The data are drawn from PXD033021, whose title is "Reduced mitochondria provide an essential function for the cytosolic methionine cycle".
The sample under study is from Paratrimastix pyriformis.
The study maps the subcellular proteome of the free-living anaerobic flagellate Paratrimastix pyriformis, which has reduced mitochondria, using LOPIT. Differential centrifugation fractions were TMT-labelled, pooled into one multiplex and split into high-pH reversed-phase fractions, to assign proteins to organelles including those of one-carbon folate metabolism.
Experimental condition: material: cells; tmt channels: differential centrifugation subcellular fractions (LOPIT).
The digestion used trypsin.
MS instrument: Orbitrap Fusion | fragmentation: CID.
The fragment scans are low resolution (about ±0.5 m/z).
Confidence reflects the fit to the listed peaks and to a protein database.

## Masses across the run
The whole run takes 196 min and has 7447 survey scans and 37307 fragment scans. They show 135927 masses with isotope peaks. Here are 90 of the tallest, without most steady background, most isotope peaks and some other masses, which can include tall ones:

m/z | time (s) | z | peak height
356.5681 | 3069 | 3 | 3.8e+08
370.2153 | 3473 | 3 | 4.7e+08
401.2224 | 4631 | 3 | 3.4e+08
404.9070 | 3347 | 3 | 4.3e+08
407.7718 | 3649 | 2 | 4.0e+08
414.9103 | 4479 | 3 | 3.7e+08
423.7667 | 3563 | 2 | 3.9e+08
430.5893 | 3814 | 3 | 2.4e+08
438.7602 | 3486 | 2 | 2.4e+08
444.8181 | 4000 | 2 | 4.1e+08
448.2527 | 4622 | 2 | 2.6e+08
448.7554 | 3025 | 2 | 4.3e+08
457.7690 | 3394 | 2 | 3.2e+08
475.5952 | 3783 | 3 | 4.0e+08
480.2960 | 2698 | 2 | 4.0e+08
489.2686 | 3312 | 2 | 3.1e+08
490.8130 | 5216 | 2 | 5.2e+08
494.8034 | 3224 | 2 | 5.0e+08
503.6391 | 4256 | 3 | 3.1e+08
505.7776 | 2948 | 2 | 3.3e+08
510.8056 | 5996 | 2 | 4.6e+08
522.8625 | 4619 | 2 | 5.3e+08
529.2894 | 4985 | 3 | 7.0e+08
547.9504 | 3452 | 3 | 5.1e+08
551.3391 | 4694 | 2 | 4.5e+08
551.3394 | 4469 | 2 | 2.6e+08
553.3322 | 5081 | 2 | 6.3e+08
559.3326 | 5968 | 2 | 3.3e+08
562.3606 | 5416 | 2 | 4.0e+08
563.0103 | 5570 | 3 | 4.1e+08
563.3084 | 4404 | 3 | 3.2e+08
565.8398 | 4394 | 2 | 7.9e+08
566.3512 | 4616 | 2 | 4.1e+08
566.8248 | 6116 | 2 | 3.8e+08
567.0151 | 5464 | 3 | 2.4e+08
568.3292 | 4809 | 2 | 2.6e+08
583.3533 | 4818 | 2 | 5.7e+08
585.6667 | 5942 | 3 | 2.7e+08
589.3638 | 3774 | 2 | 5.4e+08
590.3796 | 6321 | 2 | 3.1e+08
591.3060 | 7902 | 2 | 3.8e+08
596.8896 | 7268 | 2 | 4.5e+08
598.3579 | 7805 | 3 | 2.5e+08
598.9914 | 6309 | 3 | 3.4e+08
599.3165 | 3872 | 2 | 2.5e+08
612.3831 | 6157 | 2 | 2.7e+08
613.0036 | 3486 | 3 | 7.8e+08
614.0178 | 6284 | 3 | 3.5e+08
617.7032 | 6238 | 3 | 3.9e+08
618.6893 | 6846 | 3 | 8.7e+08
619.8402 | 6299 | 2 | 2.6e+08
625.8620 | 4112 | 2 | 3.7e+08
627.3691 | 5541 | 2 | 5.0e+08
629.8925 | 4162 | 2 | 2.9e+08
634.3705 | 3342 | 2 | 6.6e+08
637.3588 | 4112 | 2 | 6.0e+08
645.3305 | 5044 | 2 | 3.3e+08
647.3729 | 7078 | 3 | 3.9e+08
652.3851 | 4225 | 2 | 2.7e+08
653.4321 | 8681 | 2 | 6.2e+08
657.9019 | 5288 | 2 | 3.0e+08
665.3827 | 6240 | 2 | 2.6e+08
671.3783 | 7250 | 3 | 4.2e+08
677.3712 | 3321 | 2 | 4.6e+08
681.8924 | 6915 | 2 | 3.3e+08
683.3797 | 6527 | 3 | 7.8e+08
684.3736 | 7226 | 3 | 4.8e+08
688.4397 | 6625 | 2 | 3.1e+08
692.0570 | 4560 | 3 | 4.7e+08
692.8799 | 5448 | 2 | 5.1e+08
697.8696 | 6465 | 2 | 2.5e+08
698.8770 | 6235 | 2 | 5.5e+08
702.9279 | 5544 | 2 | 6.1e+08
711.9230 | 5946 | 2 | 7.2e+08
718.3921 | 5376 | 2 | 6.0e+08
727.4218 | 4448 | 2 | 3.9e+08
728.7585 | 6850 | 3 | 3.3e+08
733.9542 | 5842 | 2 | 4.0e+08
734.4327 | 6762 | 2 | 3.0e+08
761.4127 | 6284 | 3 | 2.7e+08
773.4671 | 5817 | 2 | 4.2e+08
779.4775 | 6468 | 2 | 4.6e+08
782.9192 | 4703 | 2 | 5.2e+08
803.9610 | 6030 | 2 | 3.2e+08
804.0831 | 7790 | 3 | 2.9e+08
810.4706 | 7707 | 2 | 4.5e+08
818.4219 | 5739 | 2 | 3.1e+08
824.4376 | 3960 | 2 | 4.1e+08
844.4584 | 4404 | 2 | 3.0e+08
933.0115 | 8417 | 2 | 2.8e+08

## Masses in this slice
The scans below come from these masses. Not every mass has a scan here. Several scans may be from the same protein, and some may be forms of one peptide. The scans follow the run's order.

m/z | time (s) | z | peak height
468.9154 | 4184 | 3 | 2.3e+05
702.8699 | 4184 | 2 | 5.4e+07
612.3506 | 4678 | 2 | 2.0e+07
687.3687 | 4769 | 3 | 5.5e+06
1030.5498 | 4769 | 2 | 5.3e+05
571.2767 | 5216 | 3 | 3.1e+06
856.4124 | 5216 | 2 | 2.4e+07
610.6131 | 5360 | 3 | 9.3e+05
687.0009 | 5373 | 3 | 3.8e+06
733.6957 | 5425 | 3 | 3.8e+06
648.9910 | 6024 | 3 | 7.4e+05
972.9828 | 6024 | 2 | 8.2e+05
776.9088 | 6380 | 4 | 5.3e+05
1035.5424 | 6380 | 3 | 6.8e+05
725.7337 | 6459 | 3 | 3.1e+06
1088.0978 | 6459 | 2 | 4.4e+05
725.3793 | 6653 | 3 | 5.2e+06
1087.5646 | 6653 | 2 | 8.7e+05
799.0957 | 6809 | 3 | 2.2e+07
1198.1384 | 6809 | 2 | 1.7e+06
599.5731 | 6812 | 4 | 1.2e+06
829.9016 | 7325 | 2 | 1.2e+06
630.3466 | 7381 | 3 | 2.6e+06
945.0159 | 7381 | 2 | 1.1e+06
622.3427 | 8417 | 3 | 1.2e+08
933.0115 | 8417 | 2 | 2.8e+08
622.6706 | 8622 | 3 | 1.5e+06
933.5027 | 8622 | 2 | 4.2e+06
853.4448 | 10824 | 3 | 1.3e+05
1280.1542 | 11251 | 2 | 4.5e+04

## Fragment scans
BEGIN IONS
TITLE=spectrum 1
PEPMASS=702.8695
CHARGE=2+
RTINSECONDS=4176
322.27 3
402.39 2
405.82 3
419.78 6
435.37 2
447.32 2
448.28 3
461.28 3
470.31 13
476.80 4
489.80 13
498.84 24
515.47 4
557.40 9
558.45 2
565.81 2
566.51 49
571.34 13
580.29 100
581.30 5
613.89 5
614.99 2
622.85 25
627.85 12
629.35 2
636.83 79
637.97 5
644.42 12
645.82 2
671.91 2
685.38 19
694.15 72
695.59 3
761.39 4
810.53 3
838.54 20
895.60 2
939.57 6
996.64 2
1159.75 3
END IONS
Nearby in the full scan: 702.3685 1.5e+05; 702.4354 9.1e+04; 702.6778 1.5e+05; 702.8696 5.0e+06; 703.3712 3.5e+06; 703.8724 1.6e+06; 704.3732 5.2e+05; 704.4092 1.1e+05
Sequence: (tmt)-TALEGHTGYIN
Chance of being right: 0.99
From: Guanine nucleotide-binding protein (PAPYR_234, A0ABQ8UVT2)
Peaks accounted for:
b2 402.39
b6²⁺ 419.78
y4-H2O 448.28
b7²⁺ 470.31
b8-H2O²⁺ 489.80
b8²⁺ 498.84
b3 515.47
b9-H2O²⁺ 571.34
b9²⁺ 580.29
b10-H2O²⁺ 627.85
b10²⁺ 636.83
b4 644.42
p-H2O²⁺ 694.15
y7 761.39
a6 810.53
b6 838.54
b7 939.57
b8 996.64
b9 1159.75

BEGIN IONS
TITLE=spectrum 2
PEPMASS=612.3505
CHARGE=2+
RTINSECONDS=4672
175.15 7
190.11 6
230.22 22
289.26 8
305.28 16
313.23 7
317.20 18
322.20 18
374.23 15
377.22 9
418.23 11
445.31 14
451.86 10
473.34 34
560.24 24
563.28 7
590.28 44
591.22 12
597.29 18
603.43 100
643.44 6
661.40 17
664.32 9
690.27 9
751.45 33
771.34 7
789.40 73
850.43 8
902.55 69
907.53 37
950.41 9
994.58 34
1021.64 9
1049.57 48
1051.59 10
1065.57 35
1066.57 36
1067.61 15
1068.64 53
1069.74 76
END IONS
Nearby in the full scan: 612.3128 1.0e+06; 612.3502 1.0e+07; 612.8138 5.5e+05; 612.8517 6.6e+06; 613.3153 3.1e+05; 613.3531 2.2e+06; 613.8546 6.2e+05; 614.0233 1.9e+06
Sequence: (tmt)-SGVSTQLFR
Chance of being right: 0.99
From: Guanine nucleotide-binding protein (PAPYR_234, A0ABQ8UVT2)
Peaks accounted for:
y1 175.15
a1 289.26
y2-NH3 305.28
b1 317.20
y2 322.20
b2 374.23
y3-NH3 418.23
a3 445.31
b3 473.34
b4 560.24
y4 563.28
p-H2O²⁺ 603.43
b5-H2O 643.44
b5 661.40
y5 664.32
y6 751.45
b6-H2O 771.34
b6 789.40
y7 850.43
b7 902.55
y8 907.53
a8 1021.64
b8 1049.57

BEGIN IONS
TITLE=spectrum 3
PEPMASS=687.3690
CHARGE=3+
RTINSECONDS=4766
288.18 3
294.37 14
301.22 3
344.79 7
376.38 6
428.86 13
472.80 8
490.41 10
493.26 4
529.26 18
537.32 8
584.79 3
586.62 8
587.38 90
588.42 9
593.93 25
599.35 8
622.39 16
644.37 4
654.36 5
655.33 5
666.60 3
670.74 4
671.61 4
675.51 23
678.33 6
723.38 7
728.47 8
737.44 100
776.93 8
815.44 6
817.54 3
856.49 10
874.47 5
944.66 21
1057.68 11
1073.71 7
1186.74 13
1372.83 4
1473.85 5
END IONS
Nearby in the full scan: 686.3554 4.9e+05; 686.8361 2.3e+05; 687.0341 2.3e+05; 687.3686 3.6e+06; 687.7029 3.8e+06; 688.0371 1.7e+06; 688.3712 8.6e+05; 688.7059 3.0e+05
Sequence: (tmt)-QLQSEELEGETPNK(tmt)
Chance of being right: 0.99
From: Guanine nucleotide-binding protein (PAPYR_234, A0ABQ8UVT2)
Peaks accounted for:
y3²⁺ 294.37
y4²⁺ 344.79
y1 376.38
y2 490.41
y7-H2O²⁺ 493.26
b7²⁺ 529.26
b8-H2O²⁺ 584.79
y3 587.38
y3+i 588.42
b8²⁺ 593.93
b3 599.35
b9²⁺ 622.39
b11-H2O²⁺ 728.47
b11²⁺ 737.44
b12-H2O²⁺ 776.93
b5 815.44
y5 817.54
y6-H2O 856.49
y6 874.47
b6 944.66
b7 1057.68
b8 1186.74
b10 1372.83
b11 1473.85

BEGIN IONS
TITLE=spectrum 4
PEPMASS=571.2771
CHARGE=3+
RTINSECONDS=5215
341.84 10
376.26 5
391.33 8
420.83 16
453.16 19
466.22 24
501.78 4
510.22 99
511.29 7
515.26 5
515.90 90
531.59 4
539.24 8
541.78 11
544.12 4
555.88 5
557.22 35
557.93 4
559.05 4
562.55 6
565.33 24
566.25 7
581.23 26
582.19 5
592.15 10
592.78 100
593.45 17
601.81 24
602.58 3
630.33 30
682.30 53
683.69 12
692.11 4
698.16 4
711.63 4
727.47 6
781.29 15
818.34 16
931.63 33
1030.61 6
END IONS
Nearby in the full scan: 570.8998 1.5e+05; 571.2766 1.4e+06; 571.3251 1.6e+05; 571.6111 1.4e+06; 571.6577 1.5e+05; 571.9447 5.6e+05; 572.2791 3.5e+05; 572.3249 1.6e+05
Sequence: (tmt)-PDDTC(cam)LVTAGYDR
Chance of being right: 0.99
From: Guanine nucleotide-binding protein (PAPYR_234, A0ABQ8UVT2)
Peaks accounted for:
y6²⁺ 341.84
y7²⁺ 391.33
y3 453.16
b6²⁺ 466.22
y4 510.22
y4+i 511.29
b7²⁺ 515.90
b3-H2O 539.24
b3 557.22
p-H2O³⁺ 565.33
y5 581.23
y5+i 582.19
b9-H2O²⁺ 592.78
b9²⁺ 601.81
b10²⁺ or a4 630.33
y6 682.30
y7 781.29
b5 818.34
b7 1030.61

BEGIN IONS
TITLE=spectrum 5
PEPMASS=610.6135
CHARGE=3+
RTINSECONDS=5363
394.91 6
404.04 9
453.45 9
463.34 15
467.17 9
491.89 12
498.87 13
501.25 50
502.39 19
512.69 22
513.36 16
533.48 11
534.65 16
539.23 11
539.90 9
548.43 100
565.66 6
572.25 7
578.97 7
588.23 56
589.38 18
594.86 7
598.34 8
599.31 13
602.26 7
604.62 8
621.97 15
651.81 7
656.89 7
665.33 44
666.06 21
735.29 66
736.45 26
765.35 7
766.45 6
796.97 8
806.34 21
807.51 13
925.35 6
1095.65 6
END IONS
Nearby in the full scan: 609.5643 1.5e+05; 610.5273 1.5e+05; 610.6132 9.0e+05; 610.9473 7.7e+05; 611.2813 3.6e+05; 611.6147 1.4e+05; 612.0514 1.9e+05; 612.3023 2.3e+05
Sequence: DHQGDVLC(cam)VAFSPDNR
Chance of being right: 0.99
From: Guanine nucleotide-binding protein (PAPYR_234, A0ABQ8UVT2)
Peaks accounted for:
y3 or y7²⁺ 404.04
y8²⁺ 453.45
b8²⁺ 463.34
y4 501.25
y4+i 502.39
b9²⁺ 512.69
y9²⁺ 533.48
b10-H2O²⁺ 539.23
b10²⁺ 548.43
y15³⁺ 572.25
y5 588.23
y5+i 589.38
p-H2O³⁺ 604.62
b11²⁺ 621.97
b12²⁺ 665.33
y6 735.29
y6+i 736.45
b7 765.35
y7 806.34
y7+i 807.51
b8 925.35

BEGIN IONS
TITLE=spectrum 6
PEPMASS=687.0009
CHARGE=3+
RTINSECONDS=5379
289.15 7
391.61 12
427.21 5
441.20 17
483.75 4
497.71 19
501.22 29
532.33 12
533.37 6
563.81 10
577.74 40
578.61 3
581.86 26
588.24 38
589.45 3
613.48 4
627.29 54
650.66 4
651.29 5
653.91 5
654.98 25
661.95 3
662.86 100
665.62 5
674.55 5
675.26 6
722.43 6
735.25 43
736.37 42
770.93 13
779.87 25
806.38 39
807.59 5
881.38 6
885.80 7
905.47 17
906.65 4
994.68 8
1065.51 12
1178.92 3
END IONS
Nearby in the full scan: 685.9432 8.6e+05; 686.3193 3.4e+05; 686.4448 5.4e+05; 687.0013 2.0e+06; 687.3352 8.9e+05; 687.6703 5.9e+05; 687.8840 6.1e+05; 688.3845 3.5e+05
Compared with scan 5, the neutral mass is about 229.16 Da heavier. Recurring here: scan 5's y4, y5, y6 and y7. Moved by the same mass, divided by the ion's charge: that scan's b7 to 994.68, b8²⁺ to 577.74, b9²⁺ to 627.29, b10²⁺ to 662.86, b12²⁺ to 779.87.
Sequence: (tmt)-DHQGDVLC(cam)VAFSPDNR
Chance of being right: 0.99
From: Guanine nucleotide-binding protein (PAPYR_234, A0ABQ8UVT2)
Peaks accounted for:
y2 289.15
b5²⁺ 391.61
b6²⁺ 441.20
b7²⁺ 497.71
y4 501.22
b8²⁺ 577.74
y5 588.24
b9²⁺ 627.29
b10-H2O²⁺ 653.91
b10²⁺ 662.86
y6 735.25
b12-H2O²⁺ 770.93
b12²⁺ 779.87
y7 806.38
b6 881.38
b14²⁺ 885.80
y8 905.47
y8+i 906.65
b7 994.68
y9 1065.51

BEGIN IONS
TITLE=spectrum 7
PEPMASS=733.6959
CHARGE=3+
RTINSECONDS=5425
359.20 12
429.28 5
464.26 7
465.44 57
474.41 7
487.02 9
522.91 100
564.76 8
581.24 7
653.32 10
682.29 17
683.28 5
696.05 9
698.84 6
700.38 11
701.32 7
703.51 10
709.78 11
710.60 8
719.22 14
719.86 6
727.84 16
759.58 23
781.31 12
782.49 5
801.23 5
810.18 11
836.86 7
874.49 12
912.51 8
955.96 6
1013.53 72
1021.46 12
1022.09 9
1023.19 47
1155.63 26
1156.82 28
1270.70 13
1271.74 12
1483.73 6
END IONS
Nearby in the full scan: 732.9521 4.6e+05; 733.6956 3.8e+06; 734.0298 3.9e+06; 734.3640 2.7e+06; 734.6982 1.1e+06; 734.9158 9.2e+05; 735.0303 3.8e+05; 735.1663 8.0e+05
Against scan 4, the neutral mass is about 487.26 Da heavier. Shared peaks include scan 4's y5, y6 and y7. Shifted by that mass, divided by the ion's charge: scan 4's b6²⁺ to 709.78 (b10²⁺ here), b7²⁺ to 759.58 (b11²⁺ here).
Sequence: (tmt)-FSPRPDDTC(cam)LVTAGYDR
Chance of being right: 0.99
From: Guanine nucleotide-binding protein (PAPYR_234, A0ABQ8UVT2)
Peaks accounted for:
b4²⁺ 359.20
b2 464.26
b6²⁺ 465.44
b7²⁺ 522.91
y5 581.24
b9²⁺ 653.32
y6 682.29
y6+i 683.28
b4-NH3 700.38
b10²⁺ 709.78
p-H2O³⁺ 727.84
b11²⁺ 759.58
y7 781.31
y7+i 782.49
b12²⁺ 810.18
b15²⁺ 955.96
y10 1155.63
y11 1270.70
y11+i 1271.74

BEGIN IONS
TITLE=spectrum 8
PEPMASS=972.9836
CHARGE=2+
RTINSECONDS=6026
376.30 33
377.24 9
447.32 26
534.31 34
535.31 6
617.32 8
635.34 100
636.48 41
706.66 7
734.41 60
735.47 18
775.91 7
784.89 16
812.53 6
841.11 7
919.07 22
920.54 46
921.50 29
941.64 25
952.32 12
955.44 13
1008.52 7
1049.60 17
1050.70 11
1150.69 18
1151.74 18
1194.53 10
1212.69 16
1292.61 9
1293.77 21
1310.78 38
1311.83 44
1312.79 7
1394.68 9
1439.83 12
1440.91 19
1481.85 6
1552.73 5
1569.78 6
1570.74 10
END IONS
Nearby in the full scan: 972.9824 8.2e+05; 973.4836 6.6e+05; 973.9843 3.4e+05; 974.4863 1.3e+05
Sequence: YTIQEC(cam)TEWVTSAK(tmt)
Chance of being right: 0.99
From: Guanine nucleotide-binding protein (PAPYR_234, A0ABQ8UVT2)
Peaks accounted for:
y1 376.30
y1+i 377.24
y2 447.32
y3 534.31
y3+i 535.31
b5 or y4 635.34
y5 734.41
y5+i 735.47
y12²⁺ 841.11
y6 920.54
y6+i 921.50
b8-NH3 1008.52
y7 1049.60
y7+i 1050.70
y8 1150.69
b9-NH3 1194.53
b10-H2O or y9-H2O 1292.61
y9-NH3 or b10-NH3 1293.77
y9 1310.78
b11-NH3 1394.68
y10 1439.83
b12-NH3 1481.85
b13-NH3 1552.73
b13 1569.78

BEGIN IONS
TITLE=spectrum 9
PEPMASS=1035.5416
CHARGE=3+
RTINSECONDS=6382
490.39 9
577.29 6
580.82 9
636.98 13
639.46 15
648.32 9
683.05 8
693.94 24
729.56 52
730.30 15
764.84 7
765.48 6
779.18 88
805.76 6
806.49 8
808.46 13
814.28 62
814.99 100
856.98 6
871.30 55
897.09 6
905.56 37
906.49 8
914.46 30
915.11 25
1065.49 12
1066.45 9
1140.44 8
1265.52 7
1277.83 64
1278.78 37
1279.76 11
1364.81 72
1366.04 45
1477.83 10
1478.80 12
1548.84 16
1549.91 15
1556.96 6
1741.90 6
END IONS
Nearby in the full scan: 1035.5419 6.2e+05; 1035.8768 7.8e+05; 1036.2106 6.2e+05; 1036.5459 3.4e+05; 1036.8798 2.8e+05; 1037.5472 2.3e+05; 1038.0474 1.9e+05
Sequence: (tmt)-TALEGHTGYINAVAISPDGSLC(cam)ASGGK(tmt)
Chance of being right: 0.90
From: Guanine nucleotide-binding protein (PAPYR_234, A0ABQ8UVT2)
Peaks accounted for:
y3 490.39
y4 577.29
b10²⁺ 636.98
y11²⁺ 639.46
y5 648.32
y12²⁺ 683.05
b11²⁺ 693.94
b12²⁺ 729.56
b13²⁺ 779.18
b14-H2O²⁺ 805.76
y6 808.46
b14²⁺ 814.28
b15²⁺ 871.30
b16-H2O²⁺ 905.56
b16²⁺ 914.46
y9 1065.49
y9+i 1066.45
y11 1277.83
y11+i 1278.78
y12 1364.81
y13 1477.83
y13+i 1478.80
y14 1548.84
y14+i 1549.91
b13 1556.96

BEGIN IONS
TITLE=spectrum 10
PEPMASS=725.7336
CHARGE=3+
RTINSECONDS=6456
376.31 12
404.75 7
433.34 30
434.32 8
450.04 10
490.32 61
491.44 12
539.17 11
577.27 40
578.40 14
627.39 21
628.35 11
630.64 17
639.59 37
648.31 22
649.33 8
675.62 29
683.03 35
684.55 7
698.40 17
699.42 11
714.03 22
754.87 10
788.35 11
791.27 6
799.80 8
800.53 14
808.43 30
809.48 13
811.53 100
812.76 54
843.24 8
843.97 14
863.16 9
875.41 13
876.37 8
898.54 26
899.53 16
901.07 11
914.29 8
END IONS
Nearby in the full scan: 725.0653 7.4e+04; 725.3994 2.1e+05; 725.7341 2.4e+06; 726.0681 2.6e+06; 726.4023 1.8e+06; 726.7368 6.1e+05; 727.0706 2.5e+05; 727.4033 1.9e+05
Against scan 9, the neutral mass is about 929.42 Da lighter. Recurring here: that scan's y3, y4, y5, y6, y11²⁺ and y12²⁺. Shifted by that mass: that scan's b13 to 627.39 (b4 here).
Sequence: (tmt)-INAVAISPDGSLC(cam)ASGGK(tmt)
Chance of being right: 0.99
From: Guanine nucleotide-binding protein (PAPYR_234, A0ABQ8UVT2)
Peaks accounted for:
y1 376.31
y6²⁺ 404.75
y2 433.34
y2+i 434.32
y3 490.32
y3+i 491.44
y4 577.27
y4+i 578.40
b4 627.39
b4+i 628.35
y11²⁺ 639.59
y5 648.31
y5+i 649.33
b12-H2O²⁺ 675.62
y12²⁺ 683.03
b12²⁺ 684.55
b5 698.40
b14²⁺ 799.80
y6 808.43
y6+i 809.48
b6 811.53
b16-H2O²⁺ 863.16
b7 898.54
b7+i 899.53

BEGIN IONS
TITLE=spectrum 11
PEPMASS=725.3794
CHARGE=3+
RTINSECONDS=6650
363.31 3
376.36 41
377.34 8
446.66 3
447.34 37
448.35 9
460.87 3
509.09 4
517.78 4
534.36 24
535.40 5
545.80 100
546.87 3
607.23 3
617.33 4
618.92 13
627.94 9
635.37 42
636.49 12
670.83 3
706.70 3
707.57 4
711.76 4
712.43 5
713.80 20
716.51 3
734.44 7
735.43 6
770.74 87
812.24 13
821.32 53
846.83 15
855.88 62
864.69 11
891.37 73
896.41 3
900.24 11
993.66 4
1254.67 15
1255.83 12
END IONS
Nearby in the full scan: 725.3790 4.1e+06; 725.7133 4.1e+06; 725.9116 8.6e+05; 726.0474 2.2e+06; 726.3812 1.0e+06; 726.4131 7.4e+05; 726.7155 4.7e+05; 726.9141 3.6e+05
Relative to scan 8, this peptide measures about 229.16 Da heavier. The peaks in common include that scan's y1, y2, y3 and y5.
Sequence: (tmt)-YTIQEC(cam)TEWVTSAK(tmt)
Chance of being right: 0.99
From: Guanine nucleotide-binding protein (PAPYR_234, A0ABQ8UVT2)
Peaks accounted for:
y1 376.36
y1+i 377.34
y2 447.34
y2+i 448.35
y6²⁺ 460.87
y3 534.36
y3+i 535.40
y4-H2O 617.33
b8-H2O²⁺ 618.92
b8²⁺ 627.94
y4 635.37
y4+i 636.49
y5-H2O 716.51
y5 734.44
b10²⁺ 770.74
b11²⁺ 821.32
b12²⁺ 864.69
y13²⁺ 891.37
b13²⁺ 900.24
b8 1254.67
b8+i 1255.83

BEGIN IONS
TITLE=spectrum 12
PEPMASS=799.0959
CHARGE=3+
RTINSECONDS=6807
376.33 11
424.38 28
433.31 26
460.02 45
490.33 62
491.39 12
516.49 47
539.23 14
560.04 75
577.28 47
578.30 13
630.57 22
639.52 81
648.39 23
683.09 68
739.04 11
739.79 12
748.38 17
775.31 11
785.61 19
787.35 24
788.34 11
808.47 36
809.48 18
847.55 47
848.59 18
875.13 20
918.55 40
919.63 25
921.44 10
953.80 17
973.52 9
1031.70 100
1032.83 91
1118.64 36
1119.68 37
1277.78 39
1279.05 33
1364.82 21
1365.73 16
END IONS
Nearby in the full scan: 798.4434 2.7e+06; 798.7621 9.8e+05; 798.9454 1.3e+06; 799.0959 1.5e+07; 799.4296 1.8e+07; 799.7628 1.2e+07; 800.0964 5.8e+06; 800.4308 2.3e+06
Relative to scan 10, the neutral mass is about 220.09 Da heavier. Recurring here: that scan's y1, y2, y3, y4, y5, y6, y11²⁺ and y12²⁺. Shifted by that mass: scan 10's b4 to 847.55 (b6 here), b5 to 918.55 (b7 here), b6 to 1031.70 (b8 here), b7 to 1118.64 (b9 here).
Sequence: (tmt)-GYINAVAISPDGSLC(cam)ASGGK(tmt)
Chance of being right: 0.99
From: Guanine nucleotide-binding protein (PAPYR_234, A0ABQ8UVT2)
Peaks accounted for:
y1 376.33
b6²⁺ 424.38
y2 433.31
y3 490.33
y3+i 491.39
b8²⁺ 516.49
b9²⁺ 560.04
y4 577.28
y4+i 578.30
y11²⁺ 639.52
y5 648.39
y12²⁺ 683.09
y13²⁺ 739.79
b5 748.38
y14²⁺ 775.31
b14-H2O²⁺ 785.61
y6 808.47
y6+i 809.48
b6 847.55
b6+i 848.59
b7 918.55
b7+i 919.63
y7 921.44
b17²⁺ 953.80
y18²⁺ 973.52
b8 1031.70
b9 1118.64
y11 1277.78
y12 1364.82
y12+i 1365.73

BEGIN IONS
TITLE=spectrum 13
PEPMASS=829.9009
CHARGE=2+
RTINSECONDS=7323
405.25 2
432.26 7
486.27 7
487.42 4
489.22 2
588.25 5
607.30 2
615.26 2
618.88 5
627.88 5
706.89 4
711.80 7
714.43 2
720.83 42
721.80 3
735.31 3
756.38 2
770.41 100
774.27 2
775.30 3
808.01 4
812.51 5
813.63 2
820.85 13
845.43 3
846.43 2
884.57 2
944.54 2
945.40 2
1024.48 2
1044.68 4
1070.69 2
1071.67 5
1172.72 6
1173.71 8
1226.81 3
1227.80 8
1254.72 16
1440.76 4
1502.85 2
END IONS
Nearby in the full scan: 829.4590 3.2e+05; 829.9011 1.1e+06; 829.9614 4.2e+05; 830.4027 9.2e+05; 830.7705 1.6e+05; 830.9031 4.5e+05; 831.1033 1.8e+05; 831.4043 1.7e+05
Sequence: (tmt)-YTIQEC(cam)TEWVT
Chance of being right: 0.90
From: Guanine nucleotide-binding protein (PAPYR_234, A0ABQ8UVT2)
Peaks accounted for:
y3 405.25
b3 607.30
b4 735.31
p-H2O²⁺ 820.85
b6 1024.48
b8 1254.72
b9 1440.76

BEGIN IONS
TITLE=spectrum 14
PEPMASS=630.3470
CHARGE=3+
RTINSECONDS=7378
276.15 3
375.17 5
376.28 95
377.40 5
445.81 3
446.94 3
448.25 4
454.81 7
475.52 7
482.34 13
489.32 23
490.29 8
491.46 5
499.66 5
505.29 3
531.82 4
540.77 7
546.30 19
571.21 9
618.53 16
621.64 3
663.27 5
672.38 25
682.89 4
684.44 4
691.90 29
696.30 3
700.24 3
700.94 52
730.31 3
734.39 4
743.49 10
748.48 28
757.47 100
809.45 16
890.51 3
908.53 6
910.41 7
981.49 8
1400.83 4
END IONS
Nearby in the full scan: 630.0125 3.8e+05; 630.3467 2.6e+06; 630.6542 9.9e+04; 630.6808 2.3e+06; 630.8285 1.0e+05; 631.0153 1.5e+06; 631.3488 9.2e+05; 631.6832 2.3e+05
Sequence: (tmt)-YW(kyn)LITAC(cam)DSGIK(tmt)
Chance of being right: 0.85
From: Guanine nucleotide-binding protein (PAPYR_234, A0ABQ8UVT2)
Peaks accounted for:
y1 376.28
y1+i 377.40
y6-H2O²⁺ 445.81
y6²⁺ 454.81
b6-H2O²⁺ 482.34
y2 489.32
y8-H2O²⁺ 531.82
y8²⁺ 540.77
y3 546.30
b7²⁺ 571.21
b9-H2O²⁺ 663.27
b9²⁺ 672.38
b10-H2O²⁺ 691.90
b3 696.30
b10²⁺ 700.94
y5-H2O 730.31
y5 748.48
b11²⁺ 757.47
b4 809.45
y6-H2O 890.51
y6 908.53
b5 910.41
b6 981.49
b10 1400.83

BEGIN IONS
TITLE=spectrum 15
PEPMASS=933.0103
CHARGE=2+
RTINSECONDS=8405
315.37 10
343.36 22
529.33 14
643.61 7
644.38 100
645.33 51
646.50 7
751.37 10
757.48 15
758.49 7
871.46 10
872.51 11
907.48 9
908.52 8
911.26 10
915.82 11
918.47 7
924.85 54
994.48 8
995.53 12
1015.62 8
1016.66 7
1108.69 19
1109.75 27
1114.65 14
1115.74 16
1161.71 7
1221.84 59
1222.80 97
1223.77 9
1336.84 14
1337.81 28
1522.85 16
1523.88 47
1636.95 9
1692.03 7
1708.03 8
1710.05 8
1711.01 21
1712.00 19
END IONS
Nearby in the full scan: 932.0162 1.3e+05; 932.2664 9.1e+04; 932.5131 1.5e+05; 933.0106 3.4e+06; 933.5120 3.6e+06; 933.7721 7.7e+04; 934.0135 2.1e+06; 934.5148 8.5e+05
Compared with scan 2, the neutral mass is about 641.32 Da heavier. Recurring here: that scan's y6 and y8. Shifted by that mass: scan 2's b2 to 1015.62 (b7 here), b3 to 1114.65 (b8 here).
Sequence: (tmt)-LWDINSGVSTQLFR
Chance of being right: 0.99
From: Guanine nucleotide-binding protein (PAPYR_234, A0ABQ8UVT2)
Peaks accounted for:
a1 315.37
b1 343.36
b2 529.33
b3 644.38
b3+i 645.33
y6 751.37
b4 757.48
b4+i 758.49
b5 871.46
y8 907.48
p-NH3²⁺ 924.85
y9 994.48
b7 1015.62
y10 1108.69
b8 1114.65
y11 1221.84
y12 1336.84
y13 1522.85

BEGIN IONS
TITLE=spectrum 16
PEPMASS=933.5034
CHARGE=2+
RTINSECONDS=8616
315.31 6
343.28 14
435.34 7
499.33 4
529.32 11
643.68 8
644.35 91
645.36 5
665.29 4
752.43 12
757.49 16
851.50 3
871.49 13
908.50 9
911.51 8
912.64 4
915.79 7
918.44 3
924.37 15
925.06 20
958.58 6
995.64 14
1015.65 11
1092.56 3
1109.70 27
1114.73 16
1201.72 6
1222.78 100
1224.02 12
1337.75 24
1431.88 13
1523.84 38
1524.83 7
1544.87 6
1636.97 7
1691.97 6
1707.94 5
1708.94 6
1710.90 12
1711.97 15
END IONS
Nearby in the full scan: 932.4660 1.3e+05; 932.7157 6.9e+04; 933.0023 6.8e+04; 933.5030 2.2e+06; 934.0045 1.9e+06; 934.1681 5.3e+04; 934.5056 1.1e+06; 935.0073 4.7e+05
Compared with scan 15, the neutral mass is about 0.99 Da heavier. Shared peaks include scan 15's b1, b2, b3, b4, b5, b7 and b8.
Sequence: (tmt)-LWDINSGVSTQ(deam)LFR
Chance of being right: 0.98
From: Guanine nucleotide-binding protein (PAPYR_234, A0ABQ8UVT2)
Peaks accounted for:
a1 315.31
b1 343.28
y3 435.34
b2 529.32
b3 644.35
b3+i 645.36
y5 665.29
y6 752.43
b4 757.49
y7 851.50
b5 871.49
y8 908.50
p-H2O²⁺ 924.37
b6 958.58
y9 995.64
b7 1015.65
y10-NH3 1092.56
y10 1109.70
b8 1114.73
b9 1201.72
y11 1222.78
y12 1337.75
b11 1431.88
y13 1523.84
y13+i 1524.83
b12 1544.87
b13 1691.97

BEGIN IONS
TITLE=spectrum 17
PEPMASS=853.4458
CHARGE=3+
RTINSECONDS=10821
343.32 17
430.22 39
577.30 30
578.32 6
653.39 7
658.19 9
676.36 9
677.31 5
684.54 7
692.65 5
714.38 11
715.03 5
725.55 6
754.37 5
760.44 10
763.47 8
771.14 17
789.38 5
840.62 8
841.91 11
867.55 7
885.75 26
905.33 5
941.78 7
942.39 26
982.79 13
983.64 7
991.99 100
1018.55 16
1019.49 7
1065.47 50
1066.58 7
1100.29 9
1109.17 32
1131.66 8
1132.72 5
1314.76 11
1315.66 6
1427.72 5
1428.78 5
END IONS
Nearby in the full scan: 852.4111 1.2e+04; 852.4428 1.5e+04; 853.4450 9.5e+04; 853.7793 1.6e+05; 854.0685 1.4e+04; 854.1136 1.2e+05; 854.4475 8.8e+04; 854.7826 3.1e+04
Sequence: (tmt)-YLFTLDC(cam)GDIINDLVFSPAR
Chance of being right: 0.99
From: Guanine nucleotide-binding protein (PAPYR_234, A0ABQ8UVT2)
Peaks accounted for:
y3 343.32
y4 430.22
y5 577.30
y5+i 578.32
b3 653.39
y6 676.36
y6+i 677.31
b10²⁺ 714.38
b4 754.37
b11²⁺ 771.14
b5 867.55
b13²⁺ 885.75
b14²⁺ 942.39
b15-H2O²⁺ 982.79
b15²⁺ 991.99
y9 1018.55
y9+i 1019.49
b16²⁺ 1065.47
y10 1131.66
y10+i 1132.72
b9 1314.76
b9+i 1315.66
b10 1427.72
b10+i 1428.78

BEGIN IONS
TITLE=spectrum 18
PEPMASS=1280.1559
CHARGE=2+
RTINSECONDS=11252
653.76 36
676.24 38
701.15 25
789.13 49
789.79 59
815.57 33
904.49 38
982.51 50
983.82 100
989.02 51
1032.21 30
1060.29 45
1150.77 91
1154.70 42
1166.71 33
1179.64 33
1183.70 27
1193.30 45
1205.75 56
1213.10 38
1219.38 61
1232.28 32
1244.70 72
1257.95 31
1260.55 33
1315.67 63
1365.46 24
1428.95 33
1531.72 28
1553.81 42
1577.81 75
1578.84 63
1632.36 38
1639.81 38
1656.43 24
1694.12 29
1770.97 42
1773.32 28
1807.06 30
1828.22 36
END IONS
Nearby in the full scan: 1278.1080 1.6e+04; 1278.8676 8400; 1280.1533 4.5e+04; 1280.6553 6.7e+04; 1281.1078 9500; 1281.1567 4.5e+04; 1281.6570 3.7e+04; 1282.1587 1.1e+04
Sequence: unassigned

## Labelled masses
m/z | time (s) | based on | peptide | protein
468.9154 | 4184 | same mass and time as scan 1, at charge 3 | (tmt)-TALEGHTGYIN | Guanine nucleotide-binding protein (A0ABQ8UVT2)
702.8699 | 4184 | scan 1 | (tmt)-TALEGHTGYIN | Guanine nucleotide-binding protein (A0ABQ8UVT2)
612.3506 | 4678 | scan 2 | (tmt)-SGVSTQLFR | Guanine nucleotide-binding protein (A0ABQ8UVT2)
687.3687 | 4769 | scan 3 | (tmt)-QLQSEELEGETPNK(tmt) | Guanine nucleotide-binding protein (A0ABQ8UVT2)
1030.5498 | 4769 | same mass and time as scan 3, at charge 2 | (tmt)-QLQSEELEGETPNK(tmt) | Guanine nucleotide-binding protein (A0ABQ8UVT2)
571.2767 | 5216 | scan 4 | (tmt)-PDDTC(cam)LVTAGYDR | Guanine nucleotide-binding protein (A0ABQ8UVT2)
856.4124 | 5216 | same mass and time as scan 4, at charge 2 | (tmt)-PDDTC(cam)LVTAGYDR | Guanine nucleotide-binding protein (A0ABQ8UVT2)
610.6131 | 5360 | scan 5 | DHQGDVLC(cam)VAFSPDNR | Guanine nucleotide-binding protein (A0ABQ8UVT2)
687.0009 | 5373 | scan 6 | (tmt)-DHQGDVLC(cam)VAFSPDNR | Guanine nucleotide-binding protein (A0ABQ8UVT2)
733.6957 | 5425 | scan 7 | (tmt)-FSPRPDDTC(cam)LVTAGYDR | Guanine nucleotide-binding protein (A0ABQ8UVT2)
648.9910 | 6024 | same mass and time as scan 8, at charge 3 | YTIQEC(cam)TEWVTSAK(tmt) | Guanine nucleotide-binding protein (A0ABQ8UVT2)
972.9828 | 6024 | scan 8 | YTIQEC(cam)TEWVTSAK(tmt) | Guanine nucleotide-binding protein (A0ABQ8UVT2)
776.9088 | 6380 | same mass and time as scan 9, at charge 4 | (tmt)-TALEGHTGYINAVAISPDGSLC(cam)ASGGK(tmt) | Guanine nucleotide-binding protein (A0ABQ8UVT2)
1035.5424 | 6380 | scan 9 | (tmt)-TALEGHTGYINAVAISPDGSLC(cam)ASGGK(tmt) | Guanine nucleotide-binding protein (A0ABQ8UVT2)
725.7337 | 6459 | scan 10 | (tmt)-INAVAISPDGSLC(cam)ASGGK(tmt) | Guanine nucleotide-binding protein (A0ABQ8UVT2)
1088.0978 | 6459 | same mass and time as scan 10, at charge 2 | (tmt)-INAVAISPDGSLC(cam)ASGGK(tmt) | Guanine nucleotide-binding protein (A0ABQ8UVT2)
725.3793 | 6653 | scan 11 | (tmt)-YTIQEC(cam)TEWVTSAK(tmt) | Guanine nucleotide-binding protein (A0ABQ8UVT2)
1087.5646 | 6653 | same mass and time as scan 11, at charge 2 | (tmt)-YTIQEC(cam)TEWVTSAK(tmt) | Guanine nucleotide-binding protein (A0ABQ8UVT2)
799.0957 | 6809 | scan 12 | (tmt)-GYINAVAISPDGSLC(cam)ASGGK(tmt) | Guanine nucleotide-binding protein (A0ABQ8UVT2)
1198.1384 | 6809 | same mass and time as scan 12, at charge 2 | (tmt)-GYINAVAISPDGSLC(cam)ASGGK(tmt) | Guanine nucleotide-binding protein (A0ABQ8UVT2)
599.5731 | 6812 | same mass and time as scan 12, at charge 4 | (tmt)-GYINAVAISPDGSLC(cam)ASGGK(tmt) | Guanine nucleotide-binding protein (A0ABQ8UVT2)
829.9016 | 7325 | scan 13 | (tmt)-YTIQEC(cam)TEWVT | Guanine nucleotide-binding protein (A0ABQ8UVT2)
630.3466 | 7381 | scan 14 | (tmt)-YW(kyn)LITAC(cam)DSGIK(tmt) | Guanine nucleotide-binding protein (A0ABQ8UVT2)
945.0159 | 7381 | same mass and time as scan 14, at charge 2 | (tmt)-YW(kyn)LITAC(cam)DSGIK(tmt) | Guanine nucleotide-binding protein (A0ABQ8UVT2)
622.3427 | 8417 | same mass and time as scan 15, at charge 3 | (tmt)-LWDINSGVSTQLFR | Guanine nucleotide-binding protein (A0ABQ8UVT2)
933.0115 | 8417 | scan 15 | (tmt)-LWDINSGVSTQLFR | Guanine nucleotide-binding protein (A0ABQ8UVT2)
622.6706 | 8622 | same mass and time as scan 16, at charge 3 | (tmt)-LWDINSGVSTQ(deam)LFR | Guanine nucleotide-binding protein (A0ABQ8UVT2)
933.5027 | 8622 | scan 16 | (tmt)-LWDINSGVSTQ(deam)LFR | Guanine nucleotide-binding protein (A0ABQ8UVT2)
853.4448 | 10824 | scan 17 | (tmt)-YLFTLDC(cam)GDIINDLVFSPAR | Guanine nucleotide-binding protein (A0ABQ8UVT2)
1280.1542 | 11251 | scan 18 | unlabelled | -

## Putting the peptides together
- Scans 1, 2, 3, 4, 5, 6, 7, 8, 9, 10, 11, 12, 13, 14, 15, 16 and 17: 14 peptides of Guanine nucleotide-binding protein (PAPYR_234, A0ABQ8UVT2). These scans cover residues 95-124, 146-176, 190-216, 230-261 and 275-288 of its 321 residues.